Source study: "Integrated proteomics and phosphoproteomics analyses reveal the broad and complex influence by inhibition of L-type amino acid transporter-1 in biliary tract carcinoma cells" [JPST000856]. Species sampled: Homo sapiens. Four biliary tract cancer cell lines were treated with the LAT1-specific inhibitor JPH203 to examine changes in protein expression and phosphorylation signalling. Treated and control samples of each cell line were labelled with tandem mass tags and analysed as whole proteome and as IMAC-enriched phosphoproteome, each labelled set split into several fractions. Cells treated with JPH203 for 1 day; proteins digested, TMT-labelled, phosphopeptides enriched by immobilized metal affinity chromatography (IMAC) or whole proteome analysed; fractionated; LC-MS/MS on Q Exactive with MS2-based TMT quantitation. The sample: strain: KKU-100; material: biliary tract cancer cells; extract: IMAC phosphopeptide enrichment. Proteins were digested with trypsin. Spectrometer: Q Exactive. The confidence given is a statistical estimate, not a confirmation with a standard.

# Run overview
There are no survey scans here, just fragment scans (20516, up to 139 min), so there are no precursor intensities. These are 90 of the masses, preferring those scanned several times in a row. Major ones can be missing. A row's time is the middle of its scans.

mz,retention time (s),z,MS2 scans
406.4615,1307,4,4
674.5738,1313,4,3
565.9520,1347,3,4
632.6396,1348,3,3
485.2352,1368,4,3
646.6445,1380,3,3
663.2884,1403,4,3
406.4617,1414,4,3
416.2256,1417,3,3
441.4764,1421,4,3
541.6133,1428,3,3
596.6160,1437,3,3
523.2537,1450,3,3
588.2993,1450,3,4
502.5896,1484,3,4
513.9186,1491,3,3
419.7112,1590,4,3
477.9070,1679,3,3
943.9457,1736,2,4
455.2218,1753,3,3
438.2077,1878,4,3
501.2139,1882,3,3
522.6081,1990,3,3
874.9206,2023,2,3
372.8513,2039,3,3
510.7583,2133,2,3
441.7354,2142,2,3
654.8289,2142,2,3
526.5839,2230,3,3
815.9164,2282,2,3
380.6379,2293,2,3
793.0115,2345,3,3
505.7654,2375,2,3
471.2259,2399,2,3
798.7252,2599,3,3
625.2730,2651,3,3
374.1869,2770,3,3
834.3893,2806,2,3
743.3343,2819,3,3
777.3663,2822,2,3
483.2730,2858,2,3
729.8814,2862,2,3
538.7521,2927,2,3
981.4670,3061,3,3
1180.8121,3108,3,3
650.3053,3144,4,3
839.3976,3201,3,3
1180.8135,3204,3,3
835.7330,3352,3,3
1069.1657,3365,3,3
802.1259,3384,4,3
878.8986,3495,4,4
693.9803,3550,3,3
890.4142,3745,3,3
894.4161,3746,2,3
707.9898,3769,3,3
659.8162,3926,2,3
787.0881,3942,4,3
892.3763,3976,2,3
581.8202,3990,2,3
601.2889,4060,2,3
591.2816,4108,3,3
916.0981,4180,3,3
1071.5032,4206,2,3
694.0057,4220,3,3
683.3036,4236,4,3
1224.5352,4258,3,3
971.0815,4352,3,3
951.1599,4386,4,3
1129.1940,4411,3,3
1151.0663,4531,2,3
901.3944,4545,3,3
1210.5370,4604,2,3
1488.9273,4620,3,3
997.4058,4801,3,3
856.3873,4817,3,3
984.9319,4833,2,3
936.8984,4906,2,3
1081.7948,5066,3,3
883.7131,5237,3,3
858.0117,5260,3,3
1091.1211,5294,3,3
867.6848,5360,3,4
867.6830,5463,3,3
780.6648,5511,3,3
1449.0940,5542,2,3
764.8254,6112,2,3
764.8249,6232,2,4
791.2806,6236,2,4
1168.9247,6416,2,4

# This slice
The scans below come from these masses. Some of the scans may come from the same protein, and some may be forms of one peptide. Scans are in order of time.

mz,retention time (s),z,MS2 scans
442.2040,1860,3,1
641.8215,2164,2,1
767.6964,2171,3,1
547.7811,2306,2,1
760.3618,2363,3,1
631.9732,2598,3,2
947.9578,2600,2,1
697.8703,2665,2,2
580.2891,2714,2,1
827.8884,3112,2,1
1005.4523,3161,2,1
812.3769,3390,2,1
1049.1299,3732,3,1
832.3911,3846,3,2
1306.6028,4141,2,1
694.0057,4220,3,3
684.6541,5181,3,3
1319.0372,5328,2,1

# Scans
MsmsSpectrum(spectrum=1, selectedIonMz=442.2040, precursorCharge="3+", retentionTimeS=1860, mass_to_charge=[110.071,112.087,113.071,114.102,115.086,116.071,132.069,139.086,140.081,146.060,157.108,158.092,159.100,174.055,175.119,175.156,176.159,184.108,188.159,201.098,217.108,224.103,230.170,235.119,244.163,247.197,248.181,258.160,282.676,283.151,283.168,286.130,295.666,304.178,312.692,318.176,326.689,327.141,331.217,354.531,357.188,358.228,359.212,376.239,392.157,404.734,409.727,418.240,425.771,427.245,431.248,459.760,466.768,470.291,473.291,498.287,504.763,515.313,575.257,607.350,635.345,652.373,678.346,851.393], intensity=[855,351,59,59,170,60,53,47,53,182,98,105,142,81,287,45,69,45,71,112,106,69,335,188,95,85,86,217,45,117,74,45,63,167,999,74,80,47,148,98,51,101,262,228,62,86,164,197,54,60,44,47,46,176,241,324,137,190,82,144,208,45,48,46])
Shortlist: no peptide assigned

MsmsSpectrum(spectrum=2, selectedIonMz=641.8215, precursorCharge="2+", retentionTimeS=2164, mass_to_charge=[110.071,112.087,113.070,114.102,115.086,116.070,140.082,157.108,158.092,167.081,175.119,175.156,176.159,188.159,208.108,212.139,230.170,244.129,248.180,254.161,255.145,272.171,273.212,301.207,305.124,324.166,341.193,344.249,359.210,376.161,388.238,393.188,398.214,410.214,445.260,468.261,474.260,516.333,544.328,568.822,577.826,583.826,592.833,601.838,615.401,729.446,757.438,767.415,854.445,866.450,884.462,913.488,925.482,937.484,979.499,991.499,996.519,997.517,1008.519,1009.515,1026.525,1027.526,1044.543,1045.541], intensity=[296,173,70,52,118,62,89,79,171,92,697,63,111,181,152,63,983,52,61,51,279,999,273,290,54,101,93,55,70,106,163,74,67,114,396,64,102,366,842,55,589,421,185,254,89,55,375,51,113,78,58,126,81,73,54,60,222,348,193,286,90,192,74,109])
Shortlist:
- (+229.16)-ASGVVNSS(+79.97)PR [0.98]
Assignments: 112.087 is R-NH3 immonium, 157.108 is y1-H2O, 158.092 is y1-NH3, 175.119 is y1, 230.170 is cleaved tag, 244.129 is SGV internal, 254.161 is y2-H2O, 255.145 is y2-NH3, 272.171 is y2, 273.212 is a1, 301.207 is b1, 341.193 is y3-H3PO4, 388.238 is b2, 445.260 is b3, 516.333 is a4, 544.328 is b4, 592.833 is prec-H3PO4 2+, 729.446 is a6, 757.438 is b6, 884.462 is y9-H3PO4, 913.488 is b8-H3PO4

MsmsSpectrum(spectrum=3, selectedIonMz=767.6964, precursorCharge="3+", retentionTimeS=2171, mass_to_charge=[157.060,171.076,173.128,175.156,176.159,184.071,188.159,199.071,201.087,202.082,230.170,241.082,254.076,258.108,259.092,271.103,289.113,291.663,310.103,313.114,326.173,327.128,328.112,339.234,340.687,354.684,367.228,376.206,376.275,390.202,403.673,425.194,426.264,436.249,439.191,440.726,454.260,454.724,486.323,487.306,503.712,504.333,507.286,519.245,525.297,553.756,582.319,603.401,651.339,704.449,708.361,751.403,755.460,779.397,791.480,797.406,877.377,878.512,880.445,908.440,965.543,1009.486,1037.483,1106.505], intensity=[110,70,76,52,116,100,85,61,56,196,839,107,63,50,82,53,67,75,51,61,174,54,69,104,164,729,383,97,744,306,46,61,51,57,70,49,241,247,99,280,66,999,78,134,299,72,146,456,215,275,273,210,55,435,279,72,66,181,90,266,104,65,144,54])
Shortlist:
- (+229.16)-HSAGS(+79.97)GAEESNSSSTVQK(+229.16) [0.99]
Assignments: 184.071 is SN-H2O internal, 201.087 is AE internal, 202.082 is SN internal, 230.170 is cleaved tag, 241.082 is EE-H2O internal, 258.108 is GAE internal, 259.092 is EE internal, 271.103 is SNS-H2O internal, 289.113 is SNS internal, 291.663 is b4 2+, 326.173 is b5-H3PO4 2+, 339.234 is a1, 354.684 is b6-H3PO4 2+, 367.228 is b1, 376.275 is y1, 390.202 is b7-H3PO4 2+, 403.673 is b6 2+, 426.264 is a2, 436.249 is b2-H2O, 439.191 is b7 2+, 454.260 is b2, 454.724 is b8-H3PO4 2+, 486.323 is y2-H2O, 487.306 is y2-NH3, 503.712 is b8 2+, 504.333 is y2, 507.286 is b3-H2O, 519.245 is b9-H3PO4 2+, 525.297 is b3, 582.319 is b4, 603.401 is y3, 651.339 is b5-H3PO4, 704.449 is y4, 708.361 is b6-H3PO4, 779.397 is b7-H3PO4, 791.480 is y5, 877.377 is b7, 878.512 is y6, 908.440 is b8-H3PO4, 965.543 is y7, 1037.483 is b9-H3PO4

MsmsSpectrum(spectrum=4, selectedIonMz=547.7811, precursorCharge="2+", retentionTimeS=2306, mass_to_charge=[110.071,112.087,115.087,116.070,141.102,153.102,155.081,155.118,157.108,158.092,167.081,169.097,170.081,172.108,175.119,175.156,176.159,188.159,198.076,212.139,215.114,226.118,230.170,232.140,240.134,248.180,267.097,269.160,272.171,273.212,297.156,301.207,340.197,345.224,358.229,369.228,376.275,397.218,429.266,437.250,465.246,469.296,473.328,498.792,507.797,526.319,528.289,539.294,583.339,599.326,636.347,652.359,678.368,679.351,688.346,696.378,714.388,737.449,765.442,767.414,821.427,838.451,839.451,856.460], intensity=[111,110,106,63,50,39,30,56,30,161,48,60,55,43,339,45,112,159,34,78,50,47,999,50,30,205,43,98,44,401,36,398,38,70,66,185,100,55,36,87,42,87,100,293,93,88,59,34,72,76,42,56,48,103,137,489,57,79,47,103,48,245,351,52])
Shortlist:
- (+229.16)-APAGGS(+79.97)LGR [0.99]
Assignments: 112.087 is R-NH3 immonium, 157.108 is y1-H2O, 158.092 is y1-NH3, 175.119 is y1, 215.114 is y2-NH3, 226.118 is PAG internal, 230.170 is cleaved tag, 232.140 is y2, 273.212 is a1, 301.207 is b1, 345.224 is y3, 469.296 is b3, 498.792 is prec-H3PO4 2+, 526.319 is b4, 528.289 is y6-H3PO4, 583.339 is b5, 599.326 is y7-H3PO4, 652.359 is b6-H3PO4, 696.378 is y8-H3PO4, 765.442 is b7-H3PO4

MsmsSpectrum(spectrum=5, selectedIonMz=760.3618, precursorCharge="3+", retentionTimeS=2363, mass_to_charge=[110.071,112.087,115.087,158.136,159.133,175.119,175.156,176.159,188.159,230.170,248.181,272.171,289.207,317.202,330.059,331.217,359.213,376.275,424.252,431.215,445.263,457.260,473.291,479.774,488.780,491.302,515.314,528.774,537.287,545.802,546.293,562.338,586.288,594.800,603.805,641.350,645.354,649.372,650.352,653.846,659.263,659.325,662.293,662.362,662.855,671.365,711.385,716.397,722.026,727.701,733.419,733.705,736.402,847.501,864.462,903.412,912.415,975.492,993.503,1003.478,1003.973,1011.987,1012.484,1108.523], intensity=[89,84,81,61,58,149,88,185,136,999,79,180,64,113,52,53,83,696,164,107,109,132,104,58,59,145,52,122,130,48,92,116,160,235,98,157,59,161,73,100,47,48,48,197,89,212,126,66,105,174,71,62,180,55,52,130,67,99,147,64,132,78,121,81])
Shortlist:
- (+229.16)-ERFARS(+79.97)DDEQSSADK(+229.16) [0.99]
Assignments: 112.087 is R-NH3 immonium, 230.170 is cleaved tag, 331.217 is a1, 359.213 is b1, 376.275 is y1, 445.263 is b5 2+, 473.291 is y2-H2O, 479.774 is b6-H3PO4 2+, 491.302 is y2, 515.314 is b2, 537.287 is b7-H3PO4 2+, 562.338 is y3, 594.800 is b8-H3PO4 2+, 645.354 is b3-NH3, 649.372 is y4, 659.325 is b9-H3PO4 2+, 716.397 is b4-NH3, 727.701 is prec-H3PO4 3+, 733.419 is b4, 736.402 is y5, 864.462 is y6, 903.412 is b14-H3PO4 2+, 975.492 is y7-H2O, 993.503 is y7, 1108.523 is y8

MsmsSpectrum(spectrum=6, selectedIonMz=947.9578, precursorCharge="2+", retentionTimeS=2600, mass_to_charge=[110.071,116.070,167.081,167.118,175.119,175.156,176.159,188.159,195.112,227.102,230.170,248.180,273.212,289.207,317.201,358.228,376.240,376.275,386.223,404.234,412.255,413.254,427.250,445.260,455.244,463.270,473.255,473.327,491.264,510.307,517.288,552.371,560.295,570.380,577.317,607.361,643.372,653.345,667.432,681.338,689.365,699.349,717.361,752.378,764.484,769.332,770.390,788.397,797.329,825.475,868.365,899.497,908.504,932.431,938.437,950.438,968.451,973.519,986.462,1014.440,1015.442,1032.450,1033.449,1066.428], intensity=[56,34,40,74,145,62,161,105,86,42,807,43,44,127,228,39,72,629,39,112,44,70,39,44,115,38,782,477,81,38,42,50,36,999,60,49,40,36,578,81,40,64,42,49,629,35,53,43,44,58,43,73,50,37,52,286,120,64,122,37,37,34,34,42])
Shortlist:
- (+229.16)-SSS(+79.97)PEAM(+15.99)DPPPPK(+229.16) via the M+1 peak [0.99]
Assignments: 167.118 is PP-CO internal, 195.112 is PP internal, 227.102 is PE internal, 230.170 is cleaved tag, 289.207 is a1, 317.201 is b1, 376.240 is a2, 376.275 is y1, 386.223 is b2-H2O, 404.234 is b2, 473.255 is b3-H3PO4, 473.327 is y2, 552.371 is y3-H2O, 570.380 is y3, 667.432 is y4, 699.349 is b5-H3PO4, 764.484 is y5, 769.332 is a5, 770.390 is b6-H3PO4, 797.329 is b5, 868.365 is b6, 1032.450 is b8-H3PO4, 1033.449 is b8-H3PO4 isotope, 1066.428 is b8-CH4SO

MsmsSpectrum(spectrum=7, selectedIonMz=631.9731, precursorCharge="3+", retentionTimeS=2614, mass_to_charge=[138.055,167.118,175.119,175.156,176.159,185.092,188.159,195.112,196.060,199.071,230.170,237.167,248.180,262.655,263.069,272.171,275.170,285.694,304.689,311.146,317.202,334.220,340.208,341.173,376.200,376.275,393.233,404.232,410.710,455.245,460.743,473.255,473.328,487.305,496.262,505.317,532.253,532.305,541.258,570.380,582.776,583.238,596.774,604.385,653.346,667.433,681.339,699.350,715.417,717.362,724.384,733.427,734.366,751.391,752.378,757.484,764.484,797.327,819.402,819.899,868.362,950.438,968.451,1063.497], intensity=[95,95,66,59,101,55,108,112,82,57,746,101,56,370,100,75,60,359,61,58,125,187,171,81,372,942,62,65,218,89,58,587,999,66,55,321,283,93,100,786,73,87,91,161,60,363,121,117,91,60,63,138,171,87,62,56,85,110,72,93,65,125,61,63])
Shortlist:
- (+229.16)-SSS(+79.97)PEAM(+15.99)DPPPPK(+229.16) [0.98]
Assignments: 167.118 is PP-CO internal, 195.112 is PP internal, 230.170 is cleaved tag, 237.167 is y2 2+, 263.069 is M(+15.99)D internal, 285.694 is y3 2+, 317.202 is b1, 334.220 is y4 2+, 376.275 is y1, 404.232 is b2, 473.255 is b3-H3PO4, 473.328 is y2, 570.380 is y3, 667.433 is y4, 699.350 is b5-H3PO4, 764.484 is y5, 797.327 is b5, 868.362 is b6

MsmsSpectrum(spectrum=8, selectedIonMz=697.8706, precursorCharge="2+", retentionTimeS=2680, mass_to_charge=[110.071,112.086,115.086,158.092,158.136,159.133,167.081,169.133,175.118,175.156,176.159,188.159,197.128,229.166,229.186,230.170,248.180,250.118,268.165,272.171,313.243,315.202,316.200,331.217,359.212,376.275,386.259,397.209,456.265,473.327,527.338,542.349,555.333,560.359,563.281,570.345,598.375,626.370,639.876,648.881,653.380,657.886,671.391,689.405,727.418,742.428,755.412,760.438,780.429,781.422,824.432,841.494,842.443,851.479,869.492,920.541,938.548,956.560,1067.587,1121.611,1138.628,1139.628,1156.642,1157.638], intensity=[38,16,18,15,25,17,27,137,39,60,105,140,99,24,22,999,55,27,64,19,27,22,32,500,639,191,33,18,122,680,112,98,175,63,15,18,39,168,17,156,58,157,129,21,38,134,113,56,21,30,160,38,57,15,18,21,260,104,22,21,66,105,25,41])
Shortlist:
- (+229.16)-EPVAES(+79.97)PK(+229.16) [0.99]
Assignments: 169.133 is PV-CO internal, 197.128 is PV internal, 230.170 is cleaved tag, 268.165 is PVA internal, 331.217 is a1, 359.212 is b1, 376.275 is y1, 397.209 is PVAE internal, 456.265 is b2, 473.327 is y2, 527.338 is a3, 542.349 is y3-H3PO4, 555.333 is b3, 598.375 is a4, 626.370 is b4, 648.881 is prec-H3PO4 2+, 671.391 is y4-H3PO4, 727.418 is a5, 742.428 is y5-H3PO4, 755.412 is b5, 824.432 is b6-H3PO4, 841.494 is y6-H3PO4, 938.548 is y7-H3PO4

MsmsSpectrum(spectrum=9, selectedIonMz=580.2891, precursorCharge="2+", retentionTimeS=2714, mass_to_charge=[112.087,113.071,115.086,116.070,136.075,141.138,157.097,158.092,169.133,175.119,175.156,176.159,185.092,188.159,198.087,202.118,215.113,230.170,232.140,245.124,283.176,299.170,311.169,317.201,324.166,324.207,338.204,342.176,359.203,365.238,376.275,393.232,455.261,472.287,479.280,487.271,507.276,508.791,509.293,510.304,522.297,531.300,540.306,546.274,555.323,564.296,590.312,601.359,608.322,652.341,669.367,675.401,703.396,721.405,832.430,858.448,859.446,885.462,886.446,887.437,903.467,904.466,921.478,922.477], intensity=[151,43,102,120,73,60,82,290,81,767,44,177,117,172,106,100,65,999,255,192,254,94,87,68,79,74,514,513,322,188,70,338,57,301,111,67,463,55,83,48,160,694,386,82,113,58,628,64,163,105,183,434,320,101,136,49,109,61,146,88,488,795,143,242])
Shortlist:
- (+229.16)-YNT(+79.97)LPSR [0.99]
Assignments: 112.087 is R-NH3 immonium, 136.075 is Y immonium, 157.097 is PS-CO internal, 158.092 is y1-NH3, 175.119 is y1, 185.092 is PS internal, 230.170 is cleaved tag, 245.124 is y2-NH3, 342.176 is y3-NH3, 359.203 is y3, 365.238 is a1, 393.232 is b1, 455.261 is y4-NH3, 472.287 is y4, 479.280 is a2, 507.276 is b2, 531.300 is prec-H3PO4 2+, 555.323 is y5-H3PO4, 590.312 is b3-H3PO4, 669.367 is y6-H3PO4, 703.396 is b4-H3PO4

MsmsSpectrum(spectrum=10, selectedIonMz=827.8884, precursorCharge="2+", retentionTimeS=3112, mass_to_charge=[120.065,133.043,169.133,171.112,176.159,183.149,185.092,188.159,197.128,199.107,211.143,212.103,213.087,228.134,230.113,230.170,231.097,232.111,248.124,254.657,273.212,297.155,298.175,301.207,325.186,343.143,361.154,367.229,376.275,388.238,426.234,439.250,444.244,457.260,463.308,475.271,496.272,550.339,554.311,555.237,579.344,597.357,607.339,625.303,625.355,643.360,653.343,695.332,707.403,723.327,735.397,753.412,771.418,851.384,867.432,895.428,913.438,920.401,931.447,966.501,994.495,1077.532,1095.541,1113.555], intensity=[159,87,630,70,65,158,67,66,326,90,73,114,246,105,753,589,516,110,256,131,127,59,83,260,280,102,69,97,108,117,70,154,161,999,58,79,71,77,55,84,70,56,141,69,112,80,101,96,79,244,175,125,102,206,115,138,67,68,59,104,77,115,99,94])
Shortlist:
- (+229.16)-ASS(+79.97)PAQC(+57.02)VTPVQT [0.90]
- (+229.16)-ASSPAQC(+57.02)VT(+79.97)PVQT [0.05]
These differ only in where the modification sits.
Assignments under the best match: 120.065 is y1, 133.043 is C(cam) immonium, 169.133 is PV-CO internal, 171.112 is TP-CO internal, 197.128 is PV internal, 199.107 is TP internal, 228.134 is VQ internal, 230.113 is y2-H2O, 230.170 is cleaved tag, 231.097 is y2-NH3, 248.124 is y2, 273.212 is a1, 297.155 is PAQ internal, 298.175 is VTP internal, 301.207 is b1, 325.186 is PVQ internal, 343.143 is C(+57.02)VT-H2O internal, 361.154 is C(+57.02)VT internal, 388.238 is b2, 426.234 is y4-H2O, 444.244 is y4, 457.260 is b3-H3PO4, 554.311 is b4-H3PO4, 555.237 is b3, 625.355 is b5-H3PO4, 695.332 is a5, 723.327 is b5, 753.412 is b6-H3PO4, 851.384 is b6, 913.438 is b7-H3PO4, 1113.555 is b9-H3PO4

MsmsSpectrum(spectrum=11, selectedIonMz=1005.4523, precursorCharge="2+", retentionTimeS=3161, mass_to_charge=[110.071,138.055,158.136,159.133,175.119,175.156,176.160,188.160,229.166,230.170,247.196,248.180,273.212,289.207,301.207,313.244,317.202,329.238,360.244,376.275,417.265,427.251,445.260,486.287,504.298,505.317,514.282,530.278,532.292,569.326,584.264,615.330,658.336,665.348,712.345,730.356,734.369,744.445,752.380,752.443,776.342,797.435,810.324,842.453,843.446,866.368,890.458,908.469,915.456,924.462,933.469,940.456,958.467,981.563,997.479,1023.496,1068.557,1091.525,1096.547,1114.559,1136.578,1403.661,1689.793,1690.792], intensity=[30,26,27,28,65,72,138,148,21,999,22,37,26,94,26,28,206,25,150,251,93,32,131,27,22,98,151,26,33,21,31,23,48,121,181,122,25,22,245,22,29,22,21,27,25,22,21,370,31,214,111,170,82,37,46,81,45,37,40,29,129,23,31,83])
Shortlist:
- (+229.16)-SQS(+79.97)M(+15.99)DIDGVSC(+57.02)EK(+229.16) [0.99]
Assignments: 230.170 is cleaved tag, 289.207 is a1, 317.202 is b1, 376.275 is y1, 417.265 is a2, 427.251 is b2-H2O, 445.260 is b2, 505.317 is y2, 514.282 is b3-H3PO4, 584.264 is a3, 665.348 is y3, 734.369 is y4-H2O, 752.380 is y4, 776.342 is b5-H3PO4, 810.324 is b5-CH4SO, 890.458 is y6-H2O, 908.469 is y6, 1023.496 is y7, 1136.578 is y8

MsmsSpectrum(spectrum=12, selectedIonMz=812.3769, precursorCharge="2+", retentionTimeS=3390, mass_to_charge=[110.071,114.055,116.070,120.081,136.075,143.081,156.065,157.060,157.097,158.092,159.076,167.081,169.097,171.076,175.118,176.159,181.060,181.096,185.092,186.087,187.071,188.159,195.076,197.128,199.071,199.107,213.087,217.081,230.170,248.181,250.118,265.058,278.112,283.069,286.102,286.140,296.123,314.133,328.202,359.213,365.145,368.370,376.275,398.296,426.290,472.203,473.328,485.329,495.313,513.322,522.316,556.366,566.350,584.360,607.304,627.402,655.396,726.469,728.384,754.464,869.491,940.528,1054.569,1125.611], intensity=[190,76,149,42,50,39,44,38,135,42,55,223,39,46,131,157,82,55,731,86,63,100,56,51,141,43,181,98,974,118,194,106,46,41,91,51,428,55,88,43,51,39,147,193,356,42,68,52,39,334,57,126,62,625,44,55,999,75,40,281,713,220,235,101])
Shortlist:
- (+229.16)-PVSAAVDANASES(+79.97)P [0.99]
Assignments: 116.070 is y1, 143.081 is AA internal, 158.092 is AN-CO internal, 159.076 is SA internal, 185.092 is y2-H3PO4, 186.087 is AN internal, 187.071 is DA internal, 199.071 is SE-H2O internal, 217.081 is SE internal, 230.170 is cleaved tag, 265.058 is y2-H2O, 283.069 is y2, 286.140 is AVD internal, 314.133 is y3-H3PO4, 398.296 is a2, 426.290 is b2, 472.203 is y5-H3PO4, 485.329 is a3, 495.313 is b3-H2O, 513.322 is b3, 556.366 is a4, 566.350 is b4-H2O, 584.360 is b4, 627.402 is a5, 655.396 is b5, 726.469 is a6, 754.464 is b6, 869.491 is b7, 940.528 is b8, 1054.569 is b9, 1125.611 is b10

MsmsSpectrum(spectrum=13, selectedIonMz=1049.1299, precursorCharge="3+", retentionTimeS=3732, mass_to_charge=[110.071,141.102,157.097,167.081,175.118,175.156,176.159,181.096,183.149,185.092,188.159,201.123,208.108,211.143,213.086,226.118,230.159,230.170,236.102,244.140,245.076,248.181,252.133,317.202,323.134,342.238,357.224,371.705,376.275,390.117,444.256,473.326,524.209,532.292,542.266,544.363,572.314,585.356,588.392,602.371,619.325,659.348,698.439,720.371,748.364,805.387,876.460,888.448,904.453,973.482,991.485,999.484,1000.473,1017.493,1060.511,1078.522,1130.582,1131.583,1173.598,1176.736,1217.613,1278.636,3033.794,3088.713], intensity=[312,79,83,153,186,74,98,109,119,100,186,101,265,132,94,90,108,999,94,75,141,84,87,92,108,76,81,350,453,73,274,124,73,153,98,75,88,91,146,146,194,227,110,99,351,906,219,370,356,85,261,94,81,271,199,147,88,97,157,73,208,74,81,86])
Shortlist:
- (+229.16)-SQSSEGVSSLSSS(+79.97)PSNSLETQSQSLS(+79.97)R [0.60]
- (+229.16)-SQSSEGVSSLSS(+79.97)SPSNSLETQSQSLS(+79.97)R [0.20]
- (+229.16)-SQSSEGVSSLSSSPS(+79.97)NSLETQSQSLS(+79.97)R [0.20]
These differ only in where the modification sits.
Assignments under the best match: 157.097 is GV internal, 167.081 is PS-H2O internal, 175.118 is y1, 185.092 is PS internal, 201.123 is SL internal, 230.170 is cleaved tag, 244.140 is y2-H3PO4, 317.202 is b1, 357.224 is y3-H3PO4, 444.256 is y4-H3PO4, 532.292 is b3, 572.314 is y5-H3PO4, 619.325 is b4, 659.348 is y6-H3PO4, 720.371 is a5, 748.364 is b5, 805.387 is b6, 876.460 is a7, 888.448 is y8-H3PO4, 904.453 is b7, 973.482 is b8-H2O, 991.485 is b8, 1017.493 is y9-H3PO4, 1060.511 is b9-H2O, 1078.522 is b9, 1130.582 is y10-H3PO4, 1131.583 is y10-H3PO4 isotope, 1173.598 is b10-H2O, 1217.613 is y11-H3PO4, 1278.636 is b11

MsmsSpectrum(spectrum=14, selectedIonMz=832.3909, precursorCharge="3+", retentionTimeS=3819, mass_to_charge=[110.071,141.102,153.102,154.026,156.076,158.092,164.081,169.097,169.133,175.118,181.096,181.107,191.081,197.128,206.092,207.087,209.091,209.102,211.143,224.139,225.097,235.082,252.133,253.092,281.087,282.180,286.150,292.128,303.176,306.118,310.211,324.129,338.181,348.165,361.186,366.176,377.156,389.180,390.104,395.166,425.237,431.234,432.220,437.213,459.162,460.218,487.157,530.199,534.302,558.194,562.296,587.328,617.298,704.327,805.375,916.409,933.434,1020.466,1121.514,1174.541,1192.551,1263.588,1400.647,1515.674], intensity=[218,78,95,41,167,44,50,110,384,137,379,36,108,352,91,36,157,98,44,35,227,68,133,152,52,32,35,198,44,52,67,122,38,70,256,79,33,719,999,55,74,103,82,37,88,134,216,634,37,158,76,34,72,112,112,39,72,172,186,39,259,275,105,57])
Shortlist: unassigned

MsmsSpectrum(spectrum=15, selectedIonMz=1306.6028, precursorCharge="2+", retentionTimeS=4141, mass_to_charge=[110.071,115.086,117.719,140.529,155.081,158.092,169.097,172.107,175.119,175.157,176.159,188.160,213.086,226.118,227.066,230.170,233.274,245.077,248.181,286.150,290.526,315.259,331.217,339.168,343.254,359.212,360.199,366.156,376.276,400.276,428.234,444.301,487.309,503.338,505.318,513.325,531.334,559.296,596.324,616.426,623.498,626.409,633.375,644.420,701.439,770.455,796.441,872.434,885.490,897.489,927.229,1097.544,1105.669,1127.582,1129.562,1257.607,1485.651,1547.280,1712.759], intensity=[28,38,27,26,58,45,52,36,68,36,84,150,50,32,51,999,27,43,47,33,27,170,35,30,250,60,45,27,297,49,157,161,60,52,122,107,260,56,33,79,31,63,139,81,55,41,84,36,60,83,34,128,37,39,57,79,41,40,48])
Shortlist:
- (+229.16)-LTSIGS(+79.97)DEDEETETYQEK(+229.16) [0.99]
Assignments: 227.066 is DE-H2O internal, 230.170 is cleaved tag, 245.077 is DE internal, 315.259 is a1, 343.254 is b1, 376.276 is y1, 444.301 is b2, 487.309 is y2-H2O, 503.338 is a3, 505.318 is y2, 513.325 is b3-H2O, 531.334 is b3, 616.426 is a4, 626.409 is b4-H2O, 633.375 is y3, 644.420 is b4, 701.439 is b5, 770.455 is b6-H3PO4, 796.441 is y4, 885.490 is b7-H3PO4, 897.489 is y5, 1127.582 is y7, 1129.562 is b9-H3PO4, 1257.607 is prec-H3PO4 2+

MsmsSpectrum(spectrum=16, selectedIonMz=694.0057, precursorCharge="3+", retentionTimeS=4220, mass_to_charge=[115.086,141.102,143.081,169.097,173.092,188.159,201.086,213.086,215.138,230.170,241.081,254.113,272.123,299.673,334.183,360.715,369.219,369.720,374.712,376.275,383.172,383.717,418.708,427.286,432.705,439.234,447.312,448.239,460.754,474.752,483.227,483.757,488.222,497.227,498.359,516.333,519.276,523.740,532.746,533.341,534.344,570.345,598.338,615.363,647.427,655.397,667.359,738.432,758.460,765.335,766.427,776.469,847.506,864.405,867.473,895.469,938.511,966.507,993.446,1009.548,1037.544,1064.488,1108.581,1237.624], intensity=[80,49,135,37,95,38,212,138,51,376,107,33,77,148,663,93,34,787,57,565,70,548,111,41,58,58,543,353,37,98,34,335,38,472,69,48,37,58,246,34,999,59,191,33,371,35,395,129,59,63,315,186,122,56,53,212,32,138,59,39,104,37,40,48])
Shortlist:
- (+42.01)-S(+79.97)EK(+229.16)S(+79.97)VEAAAELSAK(+229.16) [0.99]
Assignments: 115.086 is AA-CO internal, 143.081 is AA internal, 173.092 is EA-CO internal, 201.086 is EA internal, 230.170 is cleaved tag, 241.081 is b2-H3PO4, 254.113 is EAA-H2O internal, 272.123 is EAA internal, 299.673 is b3-H3PO4 2+, 376.275 is y1, 383.172 is b4-H3PO4 2+, 432.705 is b5-H3PO4 2+, 447.312 is y2, 497.227 is b6-H3PO4 2+, 516.333 is y3-H2O, 532.746 is b7-H3PO4 2+, 534.344 is y3, 598.338 is b3-H3PO4, 647.427 is y4, 758.460 is y5-H2O, 765.335 is b4-H3PO4, 776.469 is y5, 847.506 is y6, 864.405 is b5-H3PO4, 993.446 is b6-H3PO4, 1064.488 is b7-H3PO4

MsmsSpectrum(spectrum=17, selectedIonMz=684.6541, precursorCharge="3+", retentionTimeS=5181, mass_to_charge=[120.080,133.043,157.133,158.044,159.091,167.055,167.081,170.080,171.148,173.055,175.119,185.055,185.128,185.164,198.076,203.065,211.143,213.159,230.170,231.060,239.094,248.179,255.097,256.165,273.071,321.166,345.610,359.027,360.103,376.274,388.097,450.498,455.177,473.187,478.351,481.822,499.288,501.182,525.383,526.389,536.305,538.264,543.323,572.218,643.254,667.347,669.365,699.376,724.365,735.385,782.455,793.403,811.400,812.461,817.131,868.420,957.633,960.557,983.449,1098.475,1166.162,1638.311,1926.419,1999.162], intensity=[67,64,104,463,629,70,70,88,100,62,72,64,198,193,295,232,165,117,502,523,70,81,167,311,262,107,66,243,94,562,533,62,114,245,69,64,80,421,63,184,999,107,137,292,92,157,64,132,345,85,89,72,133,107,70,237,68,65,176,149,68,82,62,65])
Shortlist: no peptide assigned

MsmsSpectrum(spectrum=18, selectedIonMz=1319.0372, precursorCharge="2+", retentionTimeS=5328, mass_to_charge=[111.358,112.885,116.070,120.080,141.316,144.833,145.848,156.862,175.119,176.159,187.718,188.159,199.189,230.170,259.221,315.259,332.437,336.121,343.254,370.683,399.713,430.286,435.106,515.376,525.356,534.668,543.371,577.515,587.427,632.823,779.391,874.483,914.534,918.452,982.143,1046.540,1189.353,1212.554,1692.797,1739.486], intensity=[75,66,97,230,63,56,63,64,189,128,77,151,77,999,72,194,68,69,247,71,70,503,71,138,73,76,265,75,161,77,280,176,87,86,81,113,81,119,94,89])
Shortlist:
- (+229.16)-LSLFS(+79.97)DGDSSES(+79.97)EDTLSSSER [0.30]
- (+229.16)-LSLFS(+79.97)DGDS(+79.97)SESEDTLSSSER [0.30]
- (+229.16)-LSLFS(+79.97)DGDSS(+79.97)ESEDTLSSSER [0.25]
These differ only in where the modification sits.
Assignments under the best match: 120.080 is F immonium, 175.119 is y1, 230.170 is cleaved tag, 315.259 is a1, 343.254 is b1, 430.286 is b2, 515.376 is a3, 525.356 is b3-H2O, 543.371 is b3, 779.391 is y7, 874.483 is b6-H3PO4, 1046.540 is b8-H3PO4

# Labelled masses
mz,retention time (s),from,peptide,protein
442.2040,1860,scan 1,unlabelled,-
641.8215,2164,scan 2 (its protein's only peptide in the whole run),(+229.16)-ASGVVNSS(+79.97)PR,MACO1 (rests on one peptide)
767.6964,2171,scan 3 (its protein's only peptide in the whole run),(+229.16)-HSAGS(+79.97)GAEESNSSSTVQK(+229.16),C1orf174 (rests on one peptide)
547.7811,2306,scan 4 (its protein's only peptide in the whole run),(+229.16)-APAGGS(+79.97)LGR,LSG1 (rests on one peptide)
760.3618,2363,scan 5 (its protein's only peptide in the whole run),(+229.16)-ERFARS(+79.97)DDEQSSADK(+229.16),ARNT (rests on one peptide)
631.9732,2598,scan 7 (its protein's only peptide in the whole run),(+229.16)-SSS(+79.97)PEAM(+15.99)DPPPPK(+229.16),ZNF580 (rests on one peptide)
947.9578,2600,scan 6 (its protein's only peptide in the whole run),(+229.16)-SSS(+79.97)PEAM(+15.99)DPPPPK(+229.16) via the M+1 peak,ZNF580 (rests on one peptide)
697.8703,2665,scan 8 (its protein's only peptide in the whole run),(+229.16)-EPVAES(+79.97)PK(+229.16),LENG8 (rests on one peptide)
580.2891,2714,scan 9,(+229.16)-YNT(+79.97)LPSR,FMNL2
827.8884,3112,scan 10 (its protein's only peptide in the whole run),(+229.16)-ASS(+79.97)PAQC(+57.02)VTPVQT (site uncertain),MTMR2 (rests on one peptide)
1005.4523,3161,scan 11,(+229.16)-SQS(+79.97)M(+15.99)DIDGVSC(+57.02)EK(+229.16),UBE4B
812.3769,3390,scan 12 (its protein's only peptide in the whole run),(+229.16)-PVSAAVDANASES(+79.97)P,GORASP2 (rests on one peptide)
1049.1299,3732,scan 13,(+229.16)-SQSSEGVSSLSSS(+79.97)PSNSLETQSQSLS(+79.97)R (site uncertain),UBE4B
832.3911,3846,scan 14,unlabelled,-
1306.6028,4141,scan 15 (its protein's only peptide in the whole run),(+229.16)-LTSIGS(+79.97)DEDEETETYQEK(+229.16),SLC12A6 (rests on one peptide)
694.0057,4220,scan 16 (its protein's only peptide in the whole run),(+42.01)-S(+79.97)EK(+229.16)S(+79.97)VEAAAELSAK(+229.16),PTMS (rests on one peptide)
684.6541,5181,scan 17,unlabelled,-
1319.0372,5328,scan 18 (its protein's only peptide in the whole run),(+229.16)-LSLFS(+79.97)DGDSSES(+79.97)EDTLSSSER (site uncertain),VRK3 (rests on one peptide)

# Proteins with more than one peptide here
- Scans 11 and 13: 2 peptides of Ubiquitin conjugation factor E4 B (UBE4B, O95155). These scans cover residues 76-115 of its 1302 residues.